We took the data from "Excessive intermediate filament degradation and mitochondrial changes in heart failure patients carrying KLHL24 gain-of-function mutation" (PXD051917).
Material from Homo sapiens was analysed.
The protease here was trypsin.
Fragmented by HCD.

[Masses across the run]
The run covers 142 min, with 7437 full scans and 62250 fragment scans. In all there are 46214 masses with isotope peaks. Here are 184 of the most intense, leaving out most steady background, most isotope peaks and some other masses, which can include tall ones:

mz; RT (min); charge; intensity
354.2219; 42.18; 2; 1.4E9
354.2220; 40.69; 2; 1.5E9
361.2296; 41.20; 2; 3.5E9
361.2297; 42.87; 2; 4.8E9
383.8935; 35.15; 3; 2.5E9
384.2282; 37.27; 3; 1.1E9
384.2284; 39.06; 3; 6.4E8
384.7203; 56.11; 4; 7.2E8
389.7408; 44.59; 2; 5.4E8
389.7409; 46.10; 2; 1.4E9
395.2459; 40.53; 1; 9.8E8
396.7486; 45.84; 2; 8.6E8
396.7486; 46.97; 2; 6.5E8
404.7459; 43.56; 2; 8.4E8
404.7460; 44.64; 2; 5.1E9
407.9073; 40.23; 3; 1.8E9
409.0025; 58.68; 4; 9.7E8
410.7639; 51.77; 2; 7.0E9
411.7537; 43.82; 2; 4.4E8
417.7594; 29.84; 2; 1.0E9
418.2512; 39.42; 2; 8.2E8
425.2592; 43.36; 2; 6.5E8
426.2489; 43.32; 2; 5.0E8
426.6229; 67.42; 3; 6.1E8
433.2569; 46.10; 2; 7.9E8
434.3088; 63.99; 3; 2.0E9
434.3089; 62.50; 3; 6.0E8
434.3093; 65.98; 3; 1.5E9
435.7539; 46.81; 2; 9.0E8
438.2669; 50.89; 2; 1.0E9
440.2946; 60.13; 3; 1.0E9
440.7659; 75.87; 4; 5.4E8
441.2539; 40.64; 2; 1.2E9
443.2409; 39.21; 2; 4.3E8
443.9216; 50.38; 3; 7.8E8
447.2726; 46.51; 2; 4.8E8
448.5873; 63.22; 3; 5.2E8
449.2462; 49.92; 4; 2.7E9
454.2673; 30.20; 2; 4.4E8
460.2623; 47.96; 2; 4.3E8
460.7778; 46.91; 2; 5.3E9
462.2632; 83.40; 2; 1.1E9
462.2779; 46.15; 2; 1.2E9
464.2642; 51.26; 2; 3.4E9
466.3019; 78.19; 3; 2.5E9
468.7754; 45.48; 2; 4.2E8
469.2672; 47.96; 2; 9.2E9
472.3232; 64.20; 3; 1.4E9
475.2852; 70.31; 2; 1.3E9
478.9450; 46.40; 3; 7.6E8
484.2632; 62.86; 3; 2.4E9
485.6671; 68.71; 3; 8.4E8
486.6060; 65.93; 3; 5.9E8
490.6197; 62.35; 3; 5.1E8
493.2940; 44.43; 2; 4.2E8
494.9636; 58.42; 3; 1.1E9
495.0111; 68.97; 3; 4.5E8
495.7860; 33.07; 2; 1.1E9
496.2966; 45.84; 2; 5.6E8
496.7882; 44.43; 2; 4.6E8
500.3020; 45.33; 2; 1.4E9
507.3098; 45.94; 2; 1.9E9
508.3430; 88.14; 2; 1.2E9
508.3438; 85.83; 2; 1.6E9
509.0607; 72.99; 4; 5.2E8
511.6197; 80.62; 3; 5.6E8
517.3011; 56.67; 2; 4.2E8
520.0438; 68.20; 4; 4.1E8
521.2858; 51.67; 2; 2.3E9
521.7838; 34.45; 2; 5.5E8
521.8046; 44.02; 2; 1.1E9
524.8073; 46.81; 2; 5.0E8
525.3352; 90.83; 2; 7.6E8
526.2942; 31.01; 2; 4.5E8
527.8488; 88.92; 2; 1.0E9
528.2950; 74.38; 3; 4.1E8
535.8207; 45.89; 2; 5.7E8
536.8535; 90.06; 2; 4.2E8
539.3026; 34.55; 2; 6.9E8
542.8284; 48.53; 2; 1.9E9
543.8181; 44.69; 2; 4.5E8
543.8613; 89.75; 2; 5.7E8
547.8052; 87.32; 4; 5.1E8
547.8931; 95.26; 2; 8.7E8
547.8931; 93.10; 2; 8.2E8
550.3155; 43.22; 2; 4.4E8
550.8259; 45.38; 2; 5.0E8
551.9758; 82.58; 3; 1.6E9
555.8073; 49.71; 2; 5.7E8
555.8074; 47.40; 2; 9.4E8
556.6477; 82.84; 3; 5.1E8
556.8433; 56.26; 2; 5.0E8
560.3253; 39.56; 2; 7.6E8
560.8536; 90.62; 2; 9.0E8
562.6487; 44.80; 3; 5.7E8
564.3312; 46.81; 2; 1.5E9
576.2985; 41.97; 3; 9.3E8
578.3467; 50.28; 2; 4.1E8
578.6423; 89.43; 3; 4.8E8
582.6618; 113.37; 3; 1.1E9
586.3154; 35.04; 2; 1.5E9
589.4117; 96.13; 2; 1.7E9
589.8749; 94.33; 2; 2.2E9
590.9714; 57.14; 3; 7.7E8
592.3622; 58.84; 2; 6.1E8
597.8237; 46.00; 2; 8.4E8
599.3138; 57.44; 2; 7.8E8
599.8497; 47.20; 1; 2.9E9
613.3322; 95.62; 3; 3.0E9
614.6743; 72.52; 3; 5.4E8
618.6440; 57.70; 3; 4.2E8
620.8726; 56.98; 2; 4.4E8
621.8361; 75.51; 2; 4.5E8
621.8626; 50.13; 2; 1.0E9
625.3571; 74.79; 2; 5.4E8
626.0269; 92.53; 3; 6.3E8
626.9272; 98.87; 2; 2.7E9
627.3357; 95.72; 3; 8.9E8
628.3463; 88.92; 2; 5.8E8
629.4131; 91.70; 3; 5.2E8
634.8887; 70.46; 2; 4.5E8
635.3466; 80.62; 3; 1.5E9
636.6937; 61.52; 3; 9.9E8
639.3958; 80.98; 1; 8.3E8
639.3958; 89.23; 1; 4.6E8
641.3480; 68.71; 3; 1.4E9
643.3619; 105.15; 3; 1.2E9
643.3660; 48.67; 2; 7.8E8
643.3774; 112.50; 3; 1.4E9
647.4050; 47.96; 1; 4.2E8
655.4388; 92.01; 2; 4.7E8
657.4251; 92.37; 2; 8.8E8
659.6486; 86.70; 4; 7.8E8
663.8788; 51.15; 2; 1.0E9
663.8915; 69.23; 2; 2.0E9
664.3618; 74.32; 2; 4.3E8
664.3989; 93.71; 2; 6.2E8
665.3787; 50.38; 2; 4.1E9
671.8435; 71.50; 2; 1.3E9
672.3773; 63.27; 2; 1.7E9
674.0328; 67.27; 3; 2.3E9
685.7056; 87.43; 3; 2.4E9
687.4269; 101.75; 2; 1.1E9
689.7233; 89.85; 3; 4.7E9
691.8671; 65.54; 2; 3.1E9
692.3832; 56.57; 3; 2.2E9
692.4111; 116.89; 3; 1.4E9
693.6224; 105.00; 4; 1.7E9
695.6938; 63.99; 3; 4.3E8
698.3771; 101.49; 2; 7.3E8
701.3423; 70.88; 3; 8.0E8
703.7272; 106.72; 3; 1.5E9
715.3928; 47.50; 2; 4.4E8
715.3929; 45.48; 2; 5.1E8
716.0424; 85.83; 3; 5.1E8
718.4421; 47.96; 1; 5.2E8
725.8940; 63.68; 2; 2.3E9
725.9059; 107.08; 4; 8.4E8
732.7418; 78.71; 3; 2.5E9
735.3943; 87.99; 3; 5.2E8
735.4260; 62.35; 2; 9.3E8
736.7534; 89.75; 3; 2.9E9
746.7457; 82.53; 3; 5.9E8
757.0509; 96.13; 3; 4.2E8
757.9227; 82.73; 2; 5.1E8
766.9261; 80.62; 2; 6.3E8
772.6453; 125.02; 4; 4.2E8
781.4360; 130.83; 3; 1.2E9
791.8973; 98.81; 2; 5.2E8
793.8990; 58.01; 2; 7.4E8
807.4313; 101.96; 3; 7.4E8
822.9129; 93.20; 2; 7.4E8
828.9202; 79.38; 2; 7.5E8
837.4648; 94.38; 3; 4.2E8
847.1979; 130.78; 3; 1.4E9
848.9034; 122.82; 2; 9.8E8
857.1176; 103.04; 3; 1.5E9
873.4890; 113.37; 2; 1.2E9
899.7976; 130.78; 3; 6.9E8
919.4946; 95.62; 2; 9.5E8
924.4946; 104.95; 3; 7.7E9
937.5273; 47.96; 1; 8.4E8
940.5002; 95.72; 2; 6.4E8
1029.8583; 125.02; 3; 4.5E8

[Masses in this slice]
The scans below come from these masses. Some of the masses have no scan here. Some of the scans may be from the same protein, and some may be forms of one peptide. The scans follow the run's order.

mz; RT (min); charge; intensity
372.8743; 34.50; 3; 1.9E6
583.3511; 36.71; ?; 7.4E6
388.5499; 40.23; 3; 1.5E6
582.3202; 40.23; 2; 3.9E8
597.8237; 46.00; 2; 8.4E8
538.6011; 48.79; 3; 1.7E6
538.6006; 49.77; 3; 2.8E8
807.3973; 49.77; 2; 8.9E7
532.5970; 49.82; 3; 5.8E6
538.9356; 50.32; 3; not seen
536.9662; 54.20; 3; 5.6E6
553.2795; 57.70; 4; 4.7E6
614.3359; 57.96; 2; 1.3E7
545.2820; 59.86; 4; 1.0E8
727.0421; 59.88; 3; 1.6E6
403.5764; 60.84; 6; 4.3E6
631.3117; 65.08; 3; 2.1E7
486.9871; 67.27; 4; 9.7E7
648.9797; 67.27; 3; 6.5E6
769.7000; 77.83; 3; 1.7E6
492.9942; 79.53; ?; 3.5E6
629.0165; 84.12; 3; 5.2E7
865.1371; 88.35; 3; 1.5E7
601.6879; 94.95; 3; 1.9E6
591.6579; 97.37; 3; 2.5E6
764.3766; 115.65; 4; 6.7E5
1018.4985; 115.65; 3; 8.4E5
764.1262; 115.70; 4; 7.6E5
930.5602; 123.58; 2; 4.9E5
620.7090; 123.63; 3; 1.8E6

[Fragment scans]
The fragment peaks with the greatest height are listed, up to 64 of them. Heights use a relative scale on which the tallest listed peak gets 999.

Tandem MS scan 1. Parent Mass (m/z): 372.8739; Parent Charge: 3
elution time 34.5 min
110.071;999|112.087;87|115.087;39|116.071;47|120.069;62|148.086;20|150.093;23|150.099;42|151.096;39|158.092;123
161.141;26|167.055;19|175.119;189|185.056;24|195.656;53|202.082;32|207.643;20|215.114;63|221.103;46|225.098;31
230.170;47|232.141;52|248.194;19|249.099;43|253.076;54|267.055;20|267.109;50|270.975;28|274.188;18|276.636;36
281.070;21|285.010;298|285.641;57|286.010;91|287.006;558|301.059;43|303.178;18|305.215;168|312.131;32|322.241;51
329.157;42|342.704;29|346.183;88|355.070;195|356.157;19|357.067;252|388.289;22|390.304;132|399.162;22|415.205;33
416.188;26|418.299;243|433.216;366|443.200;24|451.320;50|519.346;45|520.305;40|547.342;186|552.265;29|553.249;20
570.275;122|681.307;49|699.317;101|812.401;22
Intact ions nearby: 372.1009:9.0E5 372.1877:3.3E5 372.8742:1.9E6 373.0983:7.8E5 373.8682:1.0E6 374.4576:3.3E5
Annotated peaks: 175.119 y1 +R, 232.141 y2 +G, 346.183 y3 +N, 433.216 y4 +S, 570.275 y5 +H, 285.641 y5++, 699.317 y6 +E, 418.299 b1 +(tmtpro)-I, 547.342 b2 +E, 342.704 b3++ +H, 158.092 y1-NH3, 215.114 y2-NH3, 329.157 y3-NH3, 415.205 y4-H2O, 416.188 y4-NH3, 552.265 y5-H2O, 553.249 y5-NH3, 276.636 y5-H2O++, 681.307 y6-H2O, 390.304 a1, 519.346 a2, 202.082 internal SN, 225.098 internal HS, 249.099 internal EH-H2O, 267.109 internal EH, 110.071 immonium H, 112.087 immonium R-NH3, 305.215 cleaved tag
Putative IDs:
1. (tmtpro)-IEHSNGR - almost certain
Protein: Suppressor of cytokine signaling 6 (SOCS6, O14544)

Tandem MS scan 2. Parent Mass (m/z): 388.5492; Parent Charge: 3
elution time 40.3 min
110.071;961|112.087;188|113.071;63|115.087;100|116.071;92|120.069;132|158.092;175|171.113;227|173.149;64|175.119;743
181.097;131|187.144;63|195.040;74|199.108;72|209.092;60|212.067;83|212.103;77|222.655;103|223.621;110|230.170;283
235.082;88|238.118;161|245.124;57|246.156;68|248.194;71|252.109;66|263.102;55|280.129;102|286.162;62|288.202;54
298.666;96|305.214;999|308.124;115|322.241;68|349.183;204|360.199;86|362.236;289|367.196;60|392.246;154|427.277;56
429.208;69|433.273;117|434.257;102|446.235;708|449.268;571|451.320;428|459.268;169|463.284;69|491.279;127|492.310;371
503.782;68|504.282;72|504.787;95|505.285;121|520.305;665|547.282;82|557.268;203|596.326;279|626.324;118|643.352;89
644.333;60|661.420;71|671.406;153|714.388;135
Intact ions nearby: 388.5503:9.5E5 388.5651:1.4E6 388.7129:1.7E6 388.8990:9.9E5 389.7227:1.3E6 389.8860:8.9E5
Annotated peaks: 175.119 y1 +R, 349.183 y3 +SS, 446.235 y4 +P, 223.621 y4++, 547.282 y5 +T, 644.333 y6 +P, 392.246 b1 +(tmtpro)-S, 449.268 b2 +G, 520.305 b3 +A, 158.092 y1-NH3, 245.124 y2-NH3, 429.208 y4-NH3, 626.324 y6-H2O, 492.310 a3, 367.196 internal APTP, 112.087 immonium R-NH3, 305.214 cleaved tag
Putative IDs:
1. (tmtpro)-SGAPTPSSR - almost certain
Protein: Isoform 10 of Sorbin and SH3 domain-containing protein 2 (SORBS2, O94875-10) (or a close relative)

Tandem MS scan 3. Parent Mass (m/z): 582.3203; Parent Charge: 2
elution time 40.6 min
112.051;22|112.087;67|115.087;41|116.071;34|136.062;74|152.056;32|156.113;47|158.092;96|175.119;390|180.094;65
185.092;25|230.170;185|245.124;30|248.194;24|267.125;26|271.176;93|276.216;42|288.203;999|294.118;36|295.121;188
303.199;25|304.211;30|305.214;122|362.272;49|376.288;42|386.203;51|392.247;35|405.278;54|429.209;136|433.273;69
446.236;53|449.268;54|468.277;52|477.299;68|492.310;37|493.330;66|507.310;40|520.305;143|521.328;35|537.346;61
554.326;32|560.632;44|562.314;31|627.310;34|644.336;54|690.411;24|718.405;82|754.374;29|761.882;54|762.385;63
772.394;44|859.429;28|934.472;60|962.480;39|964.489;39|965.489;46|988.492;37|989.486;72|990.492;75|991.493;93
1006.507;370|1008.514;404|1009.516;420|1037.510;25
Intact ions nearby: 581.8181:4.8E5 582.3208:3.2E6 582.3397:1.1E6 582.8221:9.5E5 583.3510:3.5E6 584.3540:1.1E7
Same neutral mass as scan 2, at another charge and at about the same time. The peaks in common include scan 2's b1, b2, b3, y1, y4 and y6.
Annotated peaks: 175.119 y1 +R, 446.236 y4 +PSS, 644.336 y6 +PT, 772.394 y8 +GA, 392.247 b1 +(tmtpro)-S, 449.268 b2 +G, 520.305 b3 +A, 718.405 b5 +PT, 158.092 y1-NH3, 245.124 y2-NH3, 429.209 y4-NH3, 627.310 y6-NH3, 492.310 a3, 690.411 a5, 112.087 immonium R-NH3, 305.214 cleaved tag
Putative IDs:
1. (tmtpro)-SGAPTPSSR - almost certain
Protein: Isoform 10 of Sorbin and SH3 domain-containing protein 2 (SORBS2, O94875-10) (or a close relative)

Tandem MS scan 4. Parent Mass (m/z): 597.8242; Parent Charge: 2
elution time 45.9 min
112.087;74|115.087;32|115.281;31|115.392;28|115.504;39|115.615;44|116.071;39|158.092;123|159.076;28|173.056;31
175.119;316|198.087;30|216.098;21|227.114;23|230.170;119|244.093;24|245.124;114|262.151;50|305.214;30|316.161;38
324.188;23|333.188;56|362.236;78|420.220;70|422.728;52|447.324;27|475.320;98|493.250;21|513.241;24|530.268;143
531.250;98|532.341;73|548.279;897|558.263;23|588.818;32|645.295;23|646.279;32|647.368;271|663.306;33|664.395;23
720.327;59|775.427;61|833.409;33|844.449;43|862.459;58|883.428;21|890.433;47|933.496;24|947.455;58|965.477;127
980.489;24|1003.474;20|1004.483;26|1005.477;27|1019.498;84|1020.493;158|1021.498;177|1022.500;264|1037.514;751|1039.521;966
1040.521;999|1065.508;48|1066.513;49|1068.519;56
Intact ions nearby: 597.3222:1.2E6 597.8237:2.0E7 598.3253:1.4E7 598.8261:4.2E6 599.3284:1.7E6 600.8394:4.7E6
Annotated peaks: 175.119 y1 +R, 262.151 y2 +S, 333.188 y3 +A, 420.220 y4 +S, 548.279 y5 +Q, 663.306 y6 +D, 720.327 y7 +G, 833.409 y8 +L, 362.236 b1 +(tmtpro)-G, 475.320 b2 +L, 532.341 b3 +G, 647.368 b4 +D, 775.427 b5 +Q, 862.459 b6 +S, 933.496 b7 +A, 158.092 y1-NH3, 245.124 y2-NH3, 316.161 y3-NH3, 530.268 y5-H2O, 531.250 y5-NH3, 645.295 y6-H2O, 646.279 y6-NH3, 844.449 b6-H2O, 447.324 a2, 588.818 precursor-H2O++, 112.087 immonium R-NH3, 305.214 cleaved tag
Putative IDs:
1. (tmtpro)-GLGDQSASR - almost certain
Protein: Isoform 10 of Sorbin and SH3 domain-containing protein 2 (SORBS2, O94875-10) (or a close relative)

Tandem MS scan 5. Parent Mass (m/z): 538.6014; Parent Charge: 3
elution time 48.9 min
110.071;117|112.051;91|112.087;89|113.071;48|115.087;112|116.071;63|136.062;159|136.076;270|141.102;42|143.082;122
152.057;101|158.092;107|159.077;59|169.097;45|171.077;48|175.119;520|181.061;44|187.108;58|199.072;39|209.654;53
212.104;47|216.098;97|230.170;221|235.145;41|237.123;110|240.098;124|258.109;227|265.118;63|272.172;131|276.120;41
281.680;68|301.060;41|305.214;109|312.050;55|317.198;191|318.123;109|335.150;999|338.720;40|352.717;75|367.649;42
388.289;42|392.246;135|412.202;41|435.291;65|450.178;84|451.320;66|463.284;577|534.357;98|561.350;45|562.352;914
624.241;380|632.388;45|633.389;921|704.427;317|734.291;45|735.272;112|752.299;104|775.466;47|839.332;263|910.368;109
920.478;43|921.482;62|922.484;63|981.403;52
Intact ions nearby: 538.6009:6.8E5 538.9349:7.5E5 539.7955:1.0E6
Annotated peaks: 175.119 y1 +R, 335.150 y2 +C(cam), 450.178 y3 +D, 624.241 y5 +SS, 752.299 y6 +Q, 839.332 y7 +S, 910.368 y8 +A, 981.403 y9 +A, 392.246 b1 +(tmtpro)-S, 463.284 b2 +A, 562.352 b3 +V, 633.389 b4 +A, 704.427 b5 +A, 775.466 b6 +A, 158.092 y1-NH3, 318.123 y2-NH3, 734.291 y6-H2O, 735.272 y6-NH3, 367.649 y6-H2O++, 435.291 a2, 534.357 a3, 115.087 internal AA-CO, 143.082 internal AA, 159.077 internal AS, 216.098 internal SQ, 112.087 immonium R-NH3, 305.214 cleaved tag
Putative IDs:
1. (tmtpro)-SAVAAASQSSDC(cam)R - almost certain
Protein: Isoform 10 of Sorbin and SH3 domain-containing protein 2 (SORBS2, O94875-10)

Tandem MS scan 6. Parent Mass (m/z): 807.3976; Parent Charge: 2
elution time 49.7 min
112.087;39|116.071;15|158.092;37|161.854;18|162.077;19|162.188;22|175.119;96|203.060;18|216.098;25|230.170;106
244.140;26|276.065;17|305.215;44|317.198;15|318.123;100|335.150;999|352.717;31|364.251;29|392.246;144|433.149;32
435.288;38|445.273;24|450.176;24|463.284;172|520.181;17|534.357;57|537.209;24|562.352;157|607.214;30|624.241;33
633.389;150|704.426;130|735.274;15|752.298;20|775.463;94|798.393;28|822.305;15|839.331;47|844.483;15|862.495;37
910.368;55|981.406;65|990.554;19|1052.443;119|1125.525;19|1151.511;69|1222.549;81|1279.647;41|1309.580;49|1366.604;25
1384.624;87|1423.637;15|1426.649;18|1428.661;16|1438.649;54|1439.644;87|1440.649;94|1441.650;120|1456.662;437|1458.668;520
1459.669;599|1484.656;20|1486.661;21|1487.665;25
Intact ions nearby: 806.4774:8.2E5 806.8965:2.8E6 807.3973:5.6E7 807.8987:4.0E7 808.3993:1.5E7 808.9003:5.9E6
Same neutral mass as scan 5, at another charge. Recurring here: scan 5's y1, y2, y3, y5, y6, y7, y8 and y9.
Annotated peaks: 175.119 y1 +R, 335.150 y2 +C(cam), 450.176 y3 +D, 537.209 y4 +S, 624.241 y5 +S, 752.298 y6 +Q, 839.331 y7 +S, 910.368 y8 +A, 981.406 y9 +A, 1052.443 y10 +A, 1151.511 y11 +V, 1222.549 y12 +A, 392.246 b1 +(tmtpro)-S, 463.284 b2 +A, 562.352 b3 +V, 633.389 b4 +A, 704.426 b5 +A, 775.463 b6 +A, 862.495 b7 +S, 990.554 b8 +Q, 1279.647 b11 +SSD, 158.092 y1-NH3, 318.123 y2-NH3, 433.149 y3-NH3, 520.181 y4-NH3, 607.214 y5-NH3, 735.274 y6-NH3, 822.305 y7-NH3, 445.273 b2-H2O, 844.483 b7-H2O, 364.251 a1, 435.288 a2, 534.357 a3, 798.393 precursor-H2O++, 216.098 internal SQ, 276.065 internal DC(cam), 112.087 immonium R-NH3, 305.215 cleaved tag
Putative IDs:
1. (tmtpro)-SAVAAASQSSDC(cam)R - almost certain
Protein: Isoform 10 of Sorbin and SH3 domain-containing protein 2 (SORBS2, O94875-10)

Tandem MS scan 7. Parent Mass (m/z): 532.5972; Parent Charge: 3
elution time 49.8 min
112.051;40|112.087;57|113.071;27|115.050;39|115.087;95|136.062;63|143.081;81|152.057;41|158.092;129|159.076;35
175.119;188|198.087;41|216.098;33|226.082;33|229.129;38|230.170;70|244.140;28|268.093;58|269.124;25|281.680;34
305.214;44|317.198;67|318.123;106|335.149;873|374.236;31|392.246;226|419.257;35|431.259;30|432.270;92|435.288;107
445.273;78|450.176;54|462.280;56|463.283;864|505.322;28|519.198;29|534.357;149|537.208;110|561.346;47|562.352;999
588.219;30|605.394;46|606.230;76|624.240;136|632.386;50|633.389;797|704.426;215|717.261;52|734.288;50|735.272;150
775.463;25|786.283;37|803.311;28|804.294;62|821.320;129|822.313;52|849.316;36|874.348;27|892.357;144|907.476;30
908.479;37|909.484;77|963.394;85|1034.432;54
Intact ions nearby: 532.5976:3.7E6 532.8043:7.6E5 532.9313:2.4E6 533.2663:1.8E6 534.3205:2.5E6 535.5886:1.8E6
Annotated peaks: 175.119 y1 +R, 335.149 y2 +C(cam), 450.176 y3 +D, 537.208 y4 +S, 606.230 y5 +S(-h2o), 734.288 y6 +Q, 821.320 y7 +S, 892.357 y8 +A, 963.394 y9 +A, 1034.432 y10 +A, 392.246 b1 +(tmtpro)-S, 463.283 b2 +A, 562.352 b3 +V, 633.389 b4 +A, 704.426 b5 +A, 775.463 b6 +A, 158.092 y1-NH3, 318.123 y2-NH3, 519.198 y4-H2O, 588.219 y5-H2O, 717.261 y6-NH3, 803.311 y7-H2O, 804.294 y7-NH3, 874.348 y8-H2O, 445.273 b2-H2O, 435.288 a2, 534.357 a3, 605.394 a4, 115.087 internal AA-CO, 143.081 internal AA, 159.076 internal AS, 198.087 internal QS(-h2o), 216.098 internal SQ, 112.087 immonium R-NH3, 305.214 cleaved tag
Putative IDs:
1. (tmtpro)-SAVAAASQS(-h2o)SDC(cam)R - about even
2. (tmtpro)-SAVAAAS(-h2o)QSSDC(cam)R - less likely
3. (tmtpro)-SAVAAASQSS(-h2o)DC(cam)R - less likely
Localization is not certain.
Protein: Isoform 10 of Sorbin and SH3 domain-containing protein 2 (SORBS2, O94875-10)

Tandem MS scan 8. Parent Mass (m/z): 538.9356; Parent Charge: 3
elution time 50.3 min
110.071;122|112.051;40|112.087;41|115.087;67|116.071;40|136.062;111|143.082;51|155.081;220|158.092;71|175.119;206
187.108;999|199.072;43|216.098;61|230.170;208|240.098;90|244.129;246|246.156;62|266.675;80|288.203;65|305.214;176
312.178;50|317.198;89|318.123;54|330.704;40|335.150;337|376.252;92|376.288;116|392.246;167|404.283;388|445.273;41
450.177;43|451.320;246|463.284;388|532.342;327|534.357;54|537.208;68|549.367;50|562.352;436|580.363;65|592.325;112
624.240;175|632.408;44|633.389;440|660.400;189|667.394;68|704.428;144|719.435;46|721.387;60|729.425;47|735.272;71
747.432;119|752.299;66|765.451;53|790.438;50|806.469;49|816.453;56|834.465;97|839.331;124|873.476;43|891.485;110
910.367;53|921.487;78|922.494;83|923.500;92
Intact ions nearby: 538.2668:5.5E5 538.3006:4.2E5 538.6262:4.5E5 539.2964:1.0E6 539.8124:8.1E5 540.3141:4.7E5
Annotated peaks: 175.119 y1 +R, 335.150 y2 +C(cam), 450.177 y3 +D, 537.208 y4 +S, 624.240 y5 +S, 752.299 y6 +Q, 839.331 y7 +S, 910.367 y8 +A, 392.246 b1 +(tmtpro)-S, 463.284 b2 +A, 562.352 b3 +V, 633.389 b4 +A, 704.428 b5 +A, 158.092 y1-NH3, 318.123 y2-NH3, 735.272 y6-NH3, 445.273 b2-H2O, 534.357 a3, 112.087 immonium R-NH3, 305.214 cleaved tag
Putative IDs:
1. (tmtpro)-SAVAAASQSSDC(cam)R isolated at M+1 - almost certain
Protein: Isoform 10 of Sorbin and SH3 domain-containing protein 2 (SORBS2, O94875-10)

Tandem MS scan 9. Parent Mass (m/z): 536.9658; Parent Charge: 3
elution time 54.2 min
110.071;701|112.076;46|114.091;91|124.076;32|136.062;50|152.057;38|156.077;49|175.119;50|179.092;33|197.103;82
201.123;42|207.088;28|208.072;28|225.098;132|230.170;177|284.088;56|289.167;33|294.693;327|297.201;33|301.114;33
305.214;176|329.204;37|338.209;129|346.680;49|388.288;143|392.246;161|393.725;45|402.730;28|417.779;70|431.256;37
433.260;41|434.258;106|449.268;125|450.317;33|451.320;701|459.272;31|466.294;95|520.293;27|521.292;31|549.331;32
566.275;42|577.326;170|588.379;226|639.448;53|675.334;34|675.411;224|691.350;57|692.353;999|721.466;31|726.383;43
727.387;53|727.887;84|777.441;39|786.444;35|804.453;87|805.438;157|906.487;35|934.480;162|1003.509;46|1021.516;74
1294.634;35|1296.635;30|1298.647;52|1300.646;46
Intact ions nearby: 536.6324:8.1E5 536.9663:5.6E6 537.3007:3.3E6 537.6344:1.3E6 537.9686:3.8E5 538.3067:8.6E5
Annotated peaks: 451.320 y1 +K(tmtpro), 588.379 y2 +H, 294.693 y2++, 675.411 y3 +S, 338.209 y3++, 804.453 y4 +E, 402.730 y4++, 459.272 y5++ +L, 392.246 b1 +(tmtpro)-S, 449.268 b2 +G, 577.326 b3 +Q, 692.353 b4 +D, 805.438 b5 +L, 934.480 b6 +E, 1021.516 b7 +S, 329.204 y3-H2O++, 786.444 y4-H2O, 393.725 y4-H2O++, 431.256 b2-H2O, 1003.509 b7-H2O, 549.331 a3, 777.441 a5, 906.487 a6, 197.103 internal SH-CO, 207.088 internal SH-H2O, 225.098 internal SH, 301.114 internal GQD, 110.071 immonium H, 305.214 cleaved tag
Putative IDs:
1. (tmtpro)-SGQDLESHK(tmtpro) - almost certain
Protein: Isoform 10 of Sorbin and SH3 domain-containing protein 2 (SORBS2, O94875-10)

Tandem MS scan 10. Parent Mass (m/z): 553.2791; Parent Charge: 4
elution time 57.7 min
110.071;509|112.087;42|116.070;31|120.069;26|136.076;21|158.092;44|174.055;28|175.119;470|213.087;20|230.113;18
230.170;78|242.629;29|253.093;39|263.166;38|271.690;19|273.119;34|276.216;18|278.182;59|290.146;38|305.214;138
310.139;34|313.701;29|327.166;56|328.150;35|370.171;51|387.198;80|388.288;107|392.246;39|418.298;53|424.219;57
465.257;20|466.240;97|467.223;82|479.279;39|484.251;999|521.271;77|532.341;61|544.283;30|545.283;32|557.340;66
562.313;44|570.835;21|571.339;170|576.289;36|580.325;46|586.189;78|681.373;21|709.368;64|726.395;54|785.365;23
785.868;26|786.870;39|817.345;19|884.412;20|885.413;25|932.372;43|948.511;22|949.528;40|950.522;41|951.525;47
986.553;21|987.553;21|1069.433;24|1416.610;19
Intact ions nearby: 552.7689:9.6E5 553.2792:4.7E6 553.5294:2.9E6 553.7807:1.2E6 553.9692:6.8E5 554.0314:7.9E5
Annotated peaks: 175.119 y1 +R, 290.146 y2 +D, 387.198 y3 +P, 484.251 y4 +P, 242.629 y4++, 817.345 y6 +W(diox)D, 932.372 y7 +D, 1069.433 y8 +H, 392.246 b1 +(tmtpro)-S, 479.279 b2 +S, 580.325 b3 +T, 709.368 b4 +E, 571.339 b5++ +K(tmtpro), 465.257 b7+++ +HD, 576.289 b9+++ +W(diox)D, 158.092 y1-NH3, 273.119 y2-NH3, 370.171 y3-NH3, 466.240 y4-H2O, 467.223 y4-NH3, 562.313 b3-H2O, 681.373 a4, 213.087 internal DP, 253.093 internal HD, 310.139 internal DPP, 586.189 internal HDW(diox)D, 110.071 immonium H, 112.087 immonium R-NH3, 305.214 cleaved tag
Putative IDs:
1. (tmtpro)-SSTEK(tmtpro)HDW(diox)DPPDR - highly likely
Protein: Isoform 10 of Sorbin and SH3 domain-containing protein 2 (SORBS2, O94875-10) (or a close relative)

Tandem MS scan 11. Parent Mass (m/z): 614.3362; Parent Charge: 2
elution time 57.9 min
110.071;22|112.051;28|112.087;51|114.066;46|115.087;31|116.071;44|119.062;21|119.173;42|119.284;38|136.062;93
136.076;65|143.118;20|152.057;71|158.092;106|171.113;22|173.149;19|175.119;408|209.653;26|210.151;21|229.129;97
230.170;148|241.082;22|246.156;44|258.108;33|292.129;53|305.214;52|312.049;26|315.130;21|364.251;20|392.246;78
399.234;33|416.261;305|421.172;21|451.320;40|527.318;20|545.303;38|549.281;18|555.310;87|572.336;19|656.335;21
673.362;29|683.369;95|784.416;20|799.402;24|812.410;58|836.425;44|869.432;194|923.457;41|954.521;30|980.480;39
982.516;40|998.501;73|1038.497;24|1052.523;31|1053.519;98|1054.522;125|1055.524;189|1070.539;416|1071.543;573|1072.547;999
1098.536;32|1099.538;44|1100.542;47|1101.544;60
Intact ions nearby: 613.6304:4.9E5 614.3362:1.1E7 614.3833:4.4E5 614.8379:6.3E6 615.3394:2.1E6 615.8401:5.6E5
Annotated peaks: 175.119 y1 +R, 246.156 y2 +A, 416.261 y4 +GL, 545.303 y5 +E, 673.362 y6 +Q, 836.425 y7 +Y, 392.246 b1 +(tmtpro)-S, 555.310 b2 +Y, 683.369 b3 +Q, 812.410 b4 +E, 869.432 b5 +G, 982.516 b6 +L, 158.092 y1-NH3, 229.129 y2-NH3, 399.234 y4-NH3, 656.335 y6-NH3, 364.251 a1, 527.318 a2, 784.416 a4, 954.521 a6, 315.130 internal QEG, 421.172 internal YQE, 112.087 immonium R-NH3, 136.076 immonium Y, 305.214 cleaved tag
Putative IDs:
1. (tmtpro)-SYQEGLAR - almost certain
Protein: Protein AAR2 homolog (AAR2, Q9Y312)

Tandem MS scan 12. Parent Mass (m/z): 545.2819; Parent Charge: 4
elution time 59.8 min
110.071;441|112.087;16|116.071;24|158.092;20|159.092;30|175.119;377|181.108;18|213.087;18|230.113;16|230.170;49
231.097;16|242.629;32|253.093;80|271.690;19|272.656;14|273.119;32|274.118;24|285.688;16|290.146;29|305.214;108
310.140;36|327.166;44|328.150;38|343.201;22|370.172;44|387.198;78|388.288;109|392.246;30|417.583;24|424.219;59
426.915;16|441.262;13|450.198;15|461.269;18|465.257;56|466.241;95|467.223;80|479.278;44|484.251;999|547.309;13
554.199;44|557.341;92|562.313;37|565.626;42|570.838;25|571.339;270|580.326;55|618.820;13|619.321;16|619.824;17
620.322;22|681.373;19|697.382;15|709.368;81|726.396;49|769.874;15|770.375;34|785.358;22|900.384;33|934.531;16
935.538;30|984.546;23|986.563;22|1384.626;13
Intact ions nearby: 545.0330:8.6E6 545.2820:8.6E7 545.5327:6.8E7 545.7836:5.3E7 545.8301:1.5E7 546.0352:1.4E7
Relative to scan 10, this peptide measures about 31.99 Da lighter. Recurring here: that scan's b4, b5++, b7+++, y1, y2, y3, y4 and y4++. Moved by the same mass, divided by the ion's charge: that scan's b9+++ to 565.626, y6 to 785.358, y7 to 900.384.
Annotated peaks: 175.119 y1 +R, 290.146 y2 +D, 387.198 y3 +P, 484.251 y4 +P, 242.629 y4++, 785.358 y6 +WD, 900.384 y7 +D, 392.246 b1 +(tmtpro)-S, 479.278 b2 +S, 580.326 b3 +T, 709.368 b4 +E, 571.339 b5++ +K(tmtpro), 426.915 b6+++ +H, 697.382 b7++ +D, 465.257 b7+++, 565.626 b9+++ +WD, 158.092 y1-NH3, 273.119 y2-NH3, 370.172 y3-NH3, 466.241 y4-H2O, 467.223 y4-NH3, 461.269 b2-H2O, 562.313 b3-H2O, 681.373 a4, 213.087 internal DP, 231.097 internal TE, 253.093 internal HD, 310.140 internal DPP, 554.199 internal HDWD, 110.071 immonium H, 112.087 immonium R-NH3, 159.092 immonium W, 305.214 cleaved tag
Putative IDs:
1. (tmtpro)-SSTEK(tmtpro)HDWDPPDR - almost certain
Protein: Isoform 10 of Sorbin and SH3 domain-containing protein 2 (SORBS2, O94875-10) (or a close relative)

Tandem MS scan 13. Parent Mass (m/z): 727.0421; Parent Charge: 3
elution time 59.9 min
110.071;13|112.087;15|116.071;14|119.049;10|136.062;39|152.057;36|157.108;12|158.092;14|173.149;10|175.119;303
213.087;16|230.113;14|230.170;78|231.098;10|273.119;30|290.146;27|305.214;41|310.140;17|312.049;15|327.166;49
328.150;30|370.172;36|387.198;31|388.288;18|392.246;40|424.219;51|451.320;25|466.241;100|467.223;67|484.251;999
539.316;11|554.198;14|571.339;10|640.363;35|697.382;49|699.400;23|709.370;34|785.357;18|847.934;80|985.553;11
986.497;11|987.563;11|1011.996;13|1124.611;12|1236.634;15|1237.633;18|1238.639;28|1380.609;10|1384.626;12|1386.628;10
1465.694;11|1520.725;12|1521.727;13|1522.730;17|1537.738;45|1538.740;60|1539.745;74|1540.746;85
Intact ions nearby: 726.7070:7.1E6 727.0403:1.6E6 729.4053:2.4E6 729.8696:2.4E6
Annotated peaks: 175.119 y1 +R, 290.146 y2 +D, 387.198 y3 +P, 484.251 y4 +P, 785.357 y6 +WD, 392.246 b1 +(tmtpro)-S, 709.370 b4 +STE, 571.339 b5++ +K(tmtpro), 697.382 b7++ +HD, 847.934 b9++ +WD, 157.108 y1-H2O, 158.092 y1-NH3, 273.119 y2-NH3, 370.172 y3-NH3, 466.241 y4-H2O, 467.223 y4-NH3, 213.087 internal DP, 231.098 internal TE, 310.140 internal DPP, 554.198 internal HDWD, 110.071 immonium H, 112.087 immonium R-NH3, 305.214 cleaved tag
Putative IDs:
1. (tmtpro)-SSTEK(tmtpro)HDWDPPDR isolated at M+1 - almost certain
Protein: Isoform 10 of Sorbin and SH3 domain-containing protein 2 (SORBS2, O94875-10) (or a close relative)

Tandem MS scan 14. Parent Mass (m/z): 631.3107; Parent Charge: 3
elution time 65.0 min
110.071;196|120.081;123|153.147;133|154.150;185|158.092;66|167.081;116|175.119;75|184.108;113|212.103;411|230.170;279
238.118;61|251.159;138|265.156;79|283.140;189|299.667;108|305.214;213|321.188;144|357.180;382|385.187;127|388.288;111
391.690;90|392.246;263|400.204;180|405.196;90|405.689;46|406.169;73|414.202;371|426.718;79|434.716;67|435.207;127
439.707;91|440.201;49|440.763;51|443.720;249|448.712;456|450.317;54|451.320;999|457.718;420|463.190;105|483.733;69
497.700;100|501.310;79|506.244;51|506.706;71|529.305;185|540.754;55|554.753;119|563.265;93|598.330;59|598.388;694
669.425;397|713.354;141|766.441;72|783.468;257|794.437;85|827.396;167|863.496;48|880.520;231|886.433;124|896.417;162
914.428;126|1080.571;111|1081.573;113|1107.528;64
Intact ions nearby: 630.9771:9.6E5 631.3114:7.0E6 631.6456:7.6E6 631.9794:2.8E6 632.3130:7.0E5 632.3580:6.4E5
Annotated peaks: 451.320 y1 +K(tmtpro), 598.388 y2 +F, 669.425 y3 +A, 783.468 y4 +N, 880.520 y5 +P, 440.763 y5++, 392.246 b1 +(tmtpro)-S, 529.305 b2 +H, 265.156 b2++, 406.169 b4++ +S(ph)D, 463.190 b5++ +N, 506.706 b6++ +S, 766.441 y4-NH3, 863.496 y5-NH3, 598.330 b3-H3PO4, 299.667 b3-H3PO4++, 713.354 b4-H3PO4, 357.180 b4-H3PO4++, 827.396 b5-H3PO4, 414.202 b5-H3PO4++, 914.428 b6-H3PO4, 457.718 b6-H3PO4++, 497.700 b6-H2O++, 506.244 b7-H3PO4++, 563.265 b8-H3PO4++, 501.310 a2, 184.108 internal PN-CO, 212.103 internal PN, 283.140 internal PNA, 110.071 immonium H, 120.081 immonium F, 305.214 cleaved tag
Putative IDs:
1. (tmtpro)-SHS(ph)DNSPNAFK(tmtpro) - almost certain
Protein: Isoform 10 of Sorbin and SH3 domain-containing protein 2 (SORBS2, O94875-10) (or a close relative)

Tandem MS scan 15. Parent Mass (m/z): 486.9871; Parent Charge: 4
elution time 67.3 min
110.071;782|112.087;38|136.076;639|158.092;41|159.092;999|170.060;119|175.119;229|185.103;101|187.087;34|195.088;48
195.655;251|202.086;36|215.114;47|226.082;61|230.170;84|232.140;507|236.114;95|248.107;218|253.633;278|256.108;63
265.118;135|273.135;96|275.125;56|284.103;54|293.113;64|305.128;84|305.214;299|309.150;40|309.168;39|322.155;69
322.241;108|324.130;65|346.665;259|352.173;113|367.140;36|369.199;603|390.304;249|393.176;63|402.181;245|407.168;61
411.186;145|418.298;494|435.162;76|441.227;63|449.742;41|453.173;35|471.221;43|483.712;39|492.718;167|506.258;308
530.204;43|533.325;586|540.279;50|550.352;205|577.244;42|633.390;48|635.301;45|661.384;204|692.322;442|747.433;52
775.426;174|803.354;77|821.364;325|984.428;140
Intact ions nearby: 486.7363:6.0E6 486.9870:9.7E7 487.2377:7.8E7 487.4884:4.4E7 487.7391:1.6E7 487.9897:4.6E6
Annotated peaks: 175.119 y1 +R, 232.140 y2 +G, 369.199 y3 +H, 185.103 y3++, 506.258 y4 +H, 253.633 y4++, 635.301 y5 +E, 692.322 y6 +G, 346.665 y6++, 821.364 y7 +E, 411.186 y7++, 984.428 y8 +Y, 492.718 y8++, 418.298 b1 +(tmtpro)-I, 533.325 b2 +D, 661.384 b3 +Q, 775.426 b4 +N, 158.092 y1-NH3, 215.114 y2-NH3, 352.173 y3-NH3, 309.150 y5-H2O++, 803.354 y7-H2O, 402.181 y7-H2O++, 483.712 y8-H2O++, 577.244 y9-NH3++, 390.304 a1, 633.390 a3, 747.433 a4, 195.088 internal HG, 265.118 internal YE-CO, 275.125 internal HH, 293.113 internal YE, 324.130 internal GEH, 453.173 internal EGEH, 110.071 immonium H, 112.087 immonium R-NH3, 136.076 immonium Y, 159.092 immonium W, 305.214 cleaved tag
Putative IDs:
1. (tmtpro)-IDQNWYEGEHHGR - almost certain
Protein: Isoform 10 of Sorbin and SH3 domain-containing protein 2 (SORBS2, O94875-10) (or a close relative)

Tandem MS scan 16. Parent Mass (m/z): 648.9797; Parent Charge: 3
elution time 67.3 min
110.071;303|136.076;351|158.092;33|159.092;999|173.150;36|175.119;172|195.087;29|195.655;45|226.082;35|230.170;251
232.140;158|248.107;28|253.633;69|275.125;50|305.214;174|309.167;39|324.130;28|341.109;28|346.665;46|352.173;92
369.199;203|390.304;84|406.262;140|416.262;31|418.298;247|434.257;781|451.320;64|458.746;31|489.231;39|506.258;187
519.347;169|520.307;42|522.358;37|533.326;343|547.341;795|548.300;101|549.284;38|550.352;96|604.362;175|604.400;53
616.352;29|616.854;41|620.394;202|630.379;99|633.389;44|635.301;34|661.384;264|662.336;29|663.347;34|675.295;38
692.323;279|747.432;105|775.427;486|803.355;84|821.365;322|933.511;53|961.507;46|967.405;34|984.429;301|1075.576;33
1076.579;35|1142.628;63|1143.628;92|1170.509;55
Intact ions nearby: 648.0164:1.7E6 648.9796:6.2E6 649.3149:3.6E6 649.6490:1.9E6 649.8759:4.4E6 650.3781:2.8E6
Same neutral mass as scan 15, in a different charge state and at about the same time. Shared peaks include that scan's y3, y4, y4++, y5, y6, y6++, y7 and y8.
Annotated peaks: 175.119 y1 +R, 232.140 y2 +G, 369.199 y3 +H, 506.258 y4 +H, 253.633 y4++, 635.301 y5 +E, 692.323 y6 +G, 346.665 y6++, 821.365 y7 +E, 984.429 y8 +Y, 1170.509 y9 +W, 418.298 b1 +(tmtpro)-I, 533.326 b2 +D, 661.384 b3 +Q, 775.427 b4 +N, 961.507 b5 +W, 158.092 y1-NH3, 352.173 y3-NH3, 489.231 y4-NH3, 675.295 y6-NH3, 803.355 y7-H2O, 967.405 y8-NH3, 390.304 a1, 633.389 a3, 747.432 a4, 933.511 a5, 195.087 internal HG, 275.125 internal HH, 324.130 internal GEH, 110.071 immonium H, 136.076 immonium Y, 159.092 immonium W, 305.214 cleaved tag
Putative IDs:
1. (tmtpro)-IDQNWYEGEHHGR - almost certain
Protein: Isoform 10 of Sorbin and SH3 domain-containing protein 2 (SORBS2, O94875-10) (or a close relative)

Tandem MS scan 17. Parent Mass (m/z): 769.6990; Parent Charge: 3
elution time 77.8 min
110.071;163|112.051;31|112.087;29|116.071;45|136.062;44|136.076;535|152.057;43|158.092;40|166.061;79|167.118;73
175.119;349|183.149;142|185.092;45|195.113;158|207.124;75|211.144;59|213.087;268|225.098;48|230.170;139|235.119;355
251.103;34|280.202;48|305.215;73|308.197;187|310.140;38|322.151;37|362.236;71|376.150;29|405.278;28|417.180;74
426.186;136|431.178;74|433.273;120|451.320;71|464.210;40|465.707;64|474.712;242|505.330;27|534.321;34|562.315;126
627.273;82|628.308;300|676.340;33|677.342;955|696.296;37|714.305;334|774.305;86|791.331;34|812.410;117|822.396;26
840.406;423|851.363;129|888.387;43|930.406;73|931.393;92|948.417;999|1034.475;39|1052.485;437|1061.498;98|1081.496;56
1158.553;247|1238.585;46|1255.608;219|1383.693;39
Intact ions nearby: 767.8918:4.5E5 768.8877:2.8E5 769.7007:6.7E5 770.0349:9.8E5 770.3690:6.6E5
Annotated peaks: 175.119 y1 +R, 464.210 y4 +SSD, 627.273 y5 +Y, 714.305 y6 +S, 851.363 y7 +H, 426.186 y7++, 948.417 y8 +P, 474.712 y8++, 1061.498 y9 +I, 1158.553 y10 +P, 1255.608 y11 +P, 628.308 y11++, 362.236 b1 +(tmtpro)-G, 433.273 b2 +A, 562.315 b3 +E, 677.342 b4 +D, 840.406 b5 +Y, 1052.485 b7 +PD, 158.092 y1-NH3, 696.296 y6-H2O, 417.180 y7-H2O++, 930.406 y8-H2O, 931.393 y8-NH3, 465.707 y8-H2O++, 1238.585 y11-NH3, 822.396 b5-H2O, 1034.475 b7-H2O, 405.278 a2, 534.321 a3, 812.410 a5, 167.118 internal PP-CO, 183.149 internal PI-CO, 185.092 internal PD-CO, 195.113 internal PP, 207.124 internal PH-CO, 211.144 internal PI, 213.087 internal PD, 225.098 internal HS, 235.119 internal PH, 251.103 internal SY, 308.197 internal PPI, 310.140 internal PDP, 322.151 internal PHS, 376.150 internal DYP, 110.071 immonium H, 112.087 immonium R-NH3, 136.076 immonium Y, 305.215 cleaved tag
Putative IDs:
1. (tmtpro)-GAEDYPDPPIPHSYSSDR - almost certain
Protein: Isoform 10 of Sorbin and SH3 domain-containing protein 2 (SORBS2, O94875-10) (or a close relative)

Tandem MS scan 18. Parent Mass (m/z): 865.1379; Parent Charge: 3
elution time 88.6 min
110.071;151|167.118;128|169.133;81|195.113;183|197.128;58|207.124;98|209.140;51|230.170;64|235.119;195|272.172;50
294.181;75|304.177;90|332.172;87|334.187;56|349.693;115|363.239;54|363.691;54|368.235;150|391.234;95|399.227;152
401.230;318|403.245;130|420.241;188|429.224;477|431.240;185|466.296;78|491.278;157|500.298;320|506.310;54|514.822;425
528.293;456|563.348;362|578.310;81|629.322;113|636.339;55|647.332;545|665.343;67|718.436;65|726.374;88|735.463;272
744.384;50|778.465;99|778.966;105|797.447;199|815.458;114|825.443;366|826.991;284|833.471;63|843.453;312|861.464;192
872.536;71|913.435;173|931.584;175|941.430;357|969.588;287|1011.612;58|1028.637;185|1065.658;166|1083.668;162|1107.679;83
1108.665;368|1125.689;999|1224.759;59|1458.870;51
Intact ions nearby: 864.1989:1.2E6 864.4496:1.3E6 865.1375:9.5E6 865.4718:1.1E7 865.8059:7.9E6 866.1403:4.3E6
Annotated peaks: 272.172 y2 +PR, 735.463 y6, 368.235 y6++, 931.584 y8 +PV, 466.296 y8++, 1028.637 y9 +P, 514.822 y9++, 1125.689 y10 +P, 563.348 y10++, 1224.759 y11 +V, 1458.870 y13 +PH, 778.465 y14++ +P, 826.991 y15++ +P, 420.241 b1 +(tmtpro)-D, 491.278 b2 +A, 578.310 b3 +S, 941.430 b6 +S(ph)PV, 718.436 y6-NH3, 1011.612 y9-NH3, 506.310 y9-NH3++, 1108.665 y10-NH3, 647.332 b4-H3PO4, 744.384 b5-H3PO4, 843.453 b6-H3PO4, 636.339 b10-H3PO4++, 913.435 a6, 167.118 internal PP-CO, 169.133 internal PV-CO, 195.113 internal PP, 197.128 internal PV, 207.124 internal PH-CO, 235.119 internal PH, 294.181 internal PVP, 332.172 internal PPH, 334.187 internal PHV, 391.234 internal PVPP, 429.224 internal PPPH, 431.240 internal PPHV, 528.293 internal PPPHV, 110.071 immonium H, 778.966 y14++ 13C
Putative IDs:
1. (tmtpro)-DASS(ph)PVPPPHVPPPVPPLRPR - more likely than not
Protein: Isoform 10 of Sorbin and SH3 domain-containing protein 2 (SORBS2, O94875-10) (or a close relative), if the peptide is right

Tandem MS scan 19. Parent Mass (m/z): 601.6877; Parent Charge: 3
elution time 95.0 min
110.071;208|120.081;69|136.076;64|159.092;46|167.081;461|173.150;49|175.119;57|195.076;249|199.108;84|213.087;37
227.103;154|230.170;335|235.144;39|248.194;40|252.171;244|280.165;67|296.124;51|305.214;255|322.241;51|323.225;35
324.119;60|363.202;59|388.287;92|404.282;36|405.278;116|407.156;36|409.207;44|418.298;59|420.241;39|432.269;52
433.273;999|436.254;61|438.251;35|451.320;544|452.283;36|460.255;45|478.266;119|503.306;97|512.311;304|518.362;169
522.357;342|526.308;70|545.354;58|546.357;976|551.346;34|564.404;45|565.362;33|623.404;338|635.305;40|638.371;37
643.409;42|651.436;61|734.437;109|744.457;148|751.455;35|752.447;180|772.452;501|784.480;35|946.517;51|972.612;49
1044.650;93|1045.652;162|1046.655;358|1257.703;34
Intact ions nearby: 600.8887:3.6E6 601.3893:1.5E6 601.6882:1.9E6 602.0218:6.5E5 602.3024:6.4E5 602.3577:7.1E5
Annotated peaks: 451.320 y1 +K(tmtpro), 522.357 y2 +A, 623.404 y3 +T, 752.447 y4 +E, 1257.703 y9, 433.273 b1 +(tmtpro)-Q, 546.357 b2 +L, 643.409 b3 +P, 772.452 b4 +E, 734.437 y4-H2O, 405.278 a1, 518.362 a2, 744.457 a4, 167.081 internal S(-h2o)P, 199.108 internal PE-CO, 227.103 internal PE, 280.165 internal LS(-h2o)P, 296.124 internal S(-h2o)PE, 409.207 internal PELS(-h2o), 635.305 internal PELS(-h2o)PE, 305.214 cleaved tag
Putative IDs:
1. (tmtpro)-QLPELS(-h2o)PETAK(tmtpro) - highly likely
Protein: Isoform 10 of Sorbin and SH3 domain-containing protein 2 (SORBS2, O94875-10)

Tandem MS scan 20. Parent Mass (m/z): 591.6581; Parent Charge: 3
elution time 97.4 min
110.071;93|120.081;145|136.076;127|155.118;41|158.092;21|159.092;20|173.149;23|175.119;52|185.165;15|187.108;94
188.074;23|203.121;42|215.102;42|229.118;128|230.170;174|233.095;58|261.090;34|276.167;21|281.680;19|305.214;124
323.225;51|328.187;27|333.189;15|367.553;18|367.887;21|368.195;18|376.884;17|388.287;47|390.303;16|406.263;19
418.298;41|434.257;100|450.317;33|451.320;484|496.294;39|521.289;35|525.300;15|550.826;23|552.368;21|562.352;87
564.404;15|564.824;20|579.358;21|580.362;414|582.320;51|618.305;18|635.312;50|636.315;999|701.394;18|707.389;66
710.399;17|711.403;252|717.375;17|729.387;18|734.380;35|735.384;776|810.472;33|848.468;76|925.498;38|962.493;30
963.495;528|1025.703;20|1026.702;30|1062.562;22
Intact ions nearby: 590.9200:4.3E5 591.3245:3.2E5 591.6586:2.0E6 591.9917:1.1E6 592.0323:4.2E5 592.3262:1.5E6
Annotated peaks: 451.320 y1 +K(tmtpro), 580.362 y2 +E, 711.403 y3 +M, 810.472 y4 +V, 925.498 y5 +D, 434.257 b1 +(tmtpro)-E, 521.289 b2 +S, 636.315 b3 +D, 735.384 b4 +V, 848.468 b5 +I, 963.495 b6 +D, 1062.562 b7 +V, 562.352 y2-H2O, 281.680 y2-H2O++, 618.305 b3-H2O, 717.375 b4-H2O, 406.263 a1, 707.389 a4, 187.108 internal DV-CO, 215.102 internal DV, 229.118 internal ID, 233.095 internal ME-CO, 261.090 internal ME, 328.187 internal DVI, 305.214 cleaved tag
Putative IDs:
1. (tmtpro)-ESDVIDVMEK(tmtpro) - almost certain
Protein: Isoform 10 of Sorbin and SH3 domain-containing protein 2 (SORBS2, O94875-10) (or a close relative)

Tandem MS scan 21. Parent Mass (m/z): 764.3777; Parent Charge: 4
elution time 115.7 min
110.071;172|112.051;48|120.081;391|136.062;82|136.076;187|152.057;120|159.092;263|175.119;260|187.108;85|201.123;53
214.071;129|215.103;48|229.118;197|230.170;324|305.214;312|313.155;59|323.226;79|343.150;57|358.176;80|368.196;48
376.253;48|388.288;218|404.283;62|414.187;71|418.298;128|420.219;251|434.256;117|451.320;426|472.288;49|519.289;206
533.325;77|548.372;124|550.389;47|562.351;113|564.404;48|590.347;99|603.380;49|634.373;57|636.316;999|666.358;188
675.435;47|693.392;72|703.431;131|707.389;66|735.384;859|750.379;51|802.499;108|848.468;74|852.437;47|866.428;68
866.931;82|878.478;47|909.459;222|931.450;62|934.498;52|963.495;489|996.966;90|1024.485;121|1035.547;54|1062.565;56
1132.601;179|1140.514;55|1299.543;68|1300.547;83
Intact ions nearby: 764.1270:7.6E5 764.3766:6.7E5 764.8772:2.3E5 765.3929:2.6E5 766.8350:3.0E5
Annotated peaks: 175.119 y1 +R, 420.219 y4 +GTS, 519.289 y5 +V, 666.358 y6 +F, 852.437 y7 +W, 909.459 y8 +G, 1024.485 y9 +D, 1299.543 y11 +C(cam)D, 866.428 y12++ +K(tmtpro), 434.256 b1 +(tmtpro)-E, 636.316 b3 +SD, 735.384 b4 +V, 848.468 b5 +I, 963.495 b6 +D, 1062.565 b7 +V, 707.389 a4, 187.108 internal DV-CO, 201.123 internal ID-CO, 215.103 internal DV, 229.118 internal ID, 562.351 internal EK(tmtpro), 693.392 internal MEK(tmtpro), 120.081 immonium F, 159.092 immonium W, 305.214 cleaved tag, 866.931 y12++ 13C, 1300.547 y11 13C
Putative IDs:
1. (tmtpro)-ESDVIDVMEK(tmtpro)C(cam)DDGWFVGTSR isolated at M+1 - almost certain
Protein: Isoform 10 of Sorbin and SH3 domain-containing protein 2 (SORBS2, O94875-10) (or a close relative)

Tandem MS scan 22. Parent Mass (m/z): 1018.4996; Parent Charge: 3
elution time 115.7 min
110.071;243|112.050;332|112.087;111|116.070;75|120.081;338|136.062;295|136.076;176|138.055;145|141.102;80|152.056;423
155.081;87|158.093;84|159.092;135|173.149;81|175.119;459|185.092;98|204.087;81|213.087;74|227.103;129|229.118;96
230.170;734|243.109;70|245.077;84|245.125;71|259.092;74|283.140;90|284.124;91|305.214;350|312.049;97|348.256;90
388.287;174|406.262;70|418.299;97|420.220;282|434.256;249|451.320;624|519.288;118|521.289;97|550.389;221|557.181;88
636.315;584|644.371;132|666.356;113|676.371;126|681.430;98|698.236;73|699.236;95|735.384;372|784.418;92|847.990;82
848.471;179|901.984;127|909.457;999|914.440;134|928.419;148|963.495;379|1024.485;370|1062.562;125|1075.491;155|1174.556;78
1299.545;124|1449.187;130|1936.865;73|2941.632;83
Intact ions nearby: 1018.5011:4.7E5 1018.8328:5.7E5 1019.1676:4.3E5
Relative to scan 20, the neutral mass is about 1280.52 Da heavier. The peaks in common include that scan's b1, b2, b3, b4, b5, b6 and b7.
Annotated peaks: 175.119 y1 +R, 420.220 y4 +GTS, 519.288 y5 +V, 666.356 y6 +F, 909.457 y8 +GW, 1024.485 y9 +D, 1299.545 y11 +C(cam)D, 434.256 b1 +(tmtpro)-E, 521.289 b2 +S, 636.315 b3 +D, 735.384 b4 +V, 848.471 b5 +I, 963.495 b6 +D, 1062.562 b7 +V, 158.093 y1-NH3, 245.125 y2-NH3, 406.262 a1, 229.118 internal ID, 112.087 immonium R-NH3, 120.081 immonium F, 159.092 immonium W, 305.214 cleaved tag
Putative IDs:
1. (tmtpro)-ESDVIDVMEK(tmtpro)C(cam)DDGWFVGTSR - almost certain
Protein: Isoform 10 of Sorbin and SH3 domain-containing protein 2 (SORBS2, O94875-10) (or a close relative)

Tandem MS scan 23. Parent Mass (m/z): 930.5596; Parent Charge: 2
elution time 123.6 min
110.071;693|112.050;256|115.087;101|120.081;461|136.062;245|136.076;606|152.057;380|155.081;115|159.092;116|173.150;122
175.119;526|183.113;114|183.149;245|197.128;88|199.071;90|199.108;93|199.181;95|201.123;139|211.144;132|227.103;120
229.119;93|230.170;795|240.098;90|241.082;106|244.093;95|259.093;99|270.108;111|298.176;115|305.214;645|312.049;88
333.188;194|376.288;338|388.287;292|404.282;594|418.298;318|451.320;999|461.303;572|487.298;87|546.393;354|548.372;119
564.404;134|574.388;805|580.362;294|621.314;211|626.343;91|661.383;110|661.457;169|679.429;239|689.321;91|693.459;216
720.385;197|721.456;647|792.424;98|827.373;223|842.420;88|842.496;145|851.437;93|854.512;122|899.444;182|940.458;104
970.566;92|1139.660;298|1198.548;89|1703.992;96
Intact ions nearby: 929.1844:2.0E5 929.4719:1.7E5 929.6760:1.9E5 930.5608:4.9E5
Annotated peaks: 451.320 y1 +K(tmtpro), 580.362 y2 +E, 679.429 y3 +V, 842.496 y4 +Y, 1139.660 y7 +PIS, 404.282 b1 +(tmtpro)-V, 461.303 b2 +G, 574.388 b3 +I, 721.456 b4 +F, 376.288 a1, 546.393 a3, 693.459 a4, 183.113 internal IS-H2O, 183.149 internal PI-CO, 201.123 internal IS, 211.144 internal PI, 229.119 internal VE, 298.176 internal PIS, 120.081 immonium F, 136.076 immonium Y, 305.214 cleaved tag
Putative IDs:
1. (tmtpro)-VGIFPISYVEK(tmtpro) - almost certain
Protein: Isoform 10 of Sorbin and SH3 domain-containing protein 2 (SORBS2, O94875-10) (or a close relative)

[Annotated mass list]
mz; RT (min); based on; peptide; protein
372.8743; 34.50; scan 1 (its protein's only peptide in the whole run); (tmtpro)-IEHSNGR; SOCS6 (rests on one peptide)
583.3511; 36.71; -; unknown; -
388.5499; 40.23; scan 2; (tmtpro)-SGAPTPSSR; SORBS2 (or a close relative)
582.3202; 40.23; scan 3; (tmtpro)-SGAPTPSSR; SORBS2 (or a close relative)
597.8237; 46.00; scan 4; (tmtpro)-GLGDQSASR; SORBS2 (or a close relative)
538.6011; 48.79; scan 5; (tmtpro)-SAVAAASQSSDC(cam)R; SORBS2
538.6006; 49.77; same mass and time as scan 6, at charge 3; (tmtpro)-SAVAAASQSSDC(cam)R; SORBS2
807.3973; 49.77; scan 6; (tmtpro)-SAVAAASQSSDC(cam)R; SORBS2
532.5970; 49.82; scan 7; (tmtpro)-SAVAAASQS(-h2o)SDC(cam)R (site uncertain); SORBS2
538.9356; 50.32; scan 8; (tmtpro)-SAVAAASQSSDC(cam)R isolated at M+1; SORBS2
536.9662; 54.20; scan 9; (tmtpro)-SGQDLESHK(tmtpro); SORBS2
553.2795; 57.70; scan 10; (tmtpro)-SSTEK(tmtpro)HDW(diox)DPPDR; SORBS2 (or a close relative)
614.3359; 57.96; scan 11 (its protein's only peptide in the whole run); (tmtpro)-SYQEGLAR; AAR2 (rests on one peptide)
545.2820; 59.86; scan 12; (tmtpro)-SSTEK(tmtpro)HDWDPPDR; SORBS2 (or a close relative)
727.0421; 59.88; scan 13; (tmtpro)-SSTEK(tmtpro)HDWDPPDR isolated at M+1; SORBS2 (or a close relative)
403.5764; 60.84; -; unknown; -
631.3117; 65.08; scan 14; (tmtpro)-SHS(ph)DNSPNAFK(tmtpro); SORBS2 (or a close relative)
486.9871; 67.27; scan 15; (tmtpro)-IDQNWYEGEHHGR; SORBS2 (or a close relative)
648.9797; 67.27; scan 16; (tmtpro)-IDQNWYEGEHHGR; SORBS2 (or a close relative)
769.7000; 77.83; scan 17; (tmtpro)-GAEDYPDPPIPHSYSSDR; SORBS2 (or a close relative)
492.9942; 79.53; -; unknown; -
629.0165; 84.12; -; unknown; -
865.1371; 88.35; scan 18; (tmtpro)-DASS(ph)PVPPPHVPPPVPPLRPR (uncertain); SORBS2 (or a close relative), if the peptide is right
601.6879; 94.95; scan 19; (tmtpro)-QLPELS(-h2o)PETAK(tmtpro); SORBS2
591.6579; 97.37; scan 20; (tmtpro)-ESDVIDVMEK(tmtpro); SORBS2 (or a close relative)
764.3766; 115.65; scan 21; (tmtpro)-ESDVIDVMEK(tmtpro)C(cam)DDGWFVGTSR isolated at M+1; SORBS2 (or a close relative)
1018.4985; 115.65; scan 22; (tmtpro)-ESDVIDVMEK(tmtpro)C(cam)DDGWFVGTSR; SORBS2 (or a close relative)
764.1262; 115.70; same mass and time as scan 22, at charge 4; (tmtpro)-ESDVIDVMEK(tmtpro)C(cam)DDGWFVGTSR; SORBS2 (or a close relative)
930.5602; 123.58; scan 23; (tmtpro)-VGIFPISYVEK(tmtpro); SORBS2 (or a close relative)
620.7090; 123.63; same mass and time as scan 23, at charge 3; (tmtpro)-VGIFPISYVEK(tmtpro); SORBS2 (or a close relative)

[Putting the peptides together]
- Scans 2, 3, 4, 5, 6, 7, 8, 9, 10, 12, 13, 14, 15, 16, 17, 19, 20, 21, 22 and 23: 12 peptides of Isoform 10 of Sorbin and SH3 domain-containing protein 2 (SORBS2, O94875-10). These scans cover residues 122-141, 151-163, 331-341, 365-377, 444-452, 519-527, 620-643, 727-744 and 788-808 of its 824 residues. 9 of the peptides could also come from a close relative. Scan 18 may belong here too.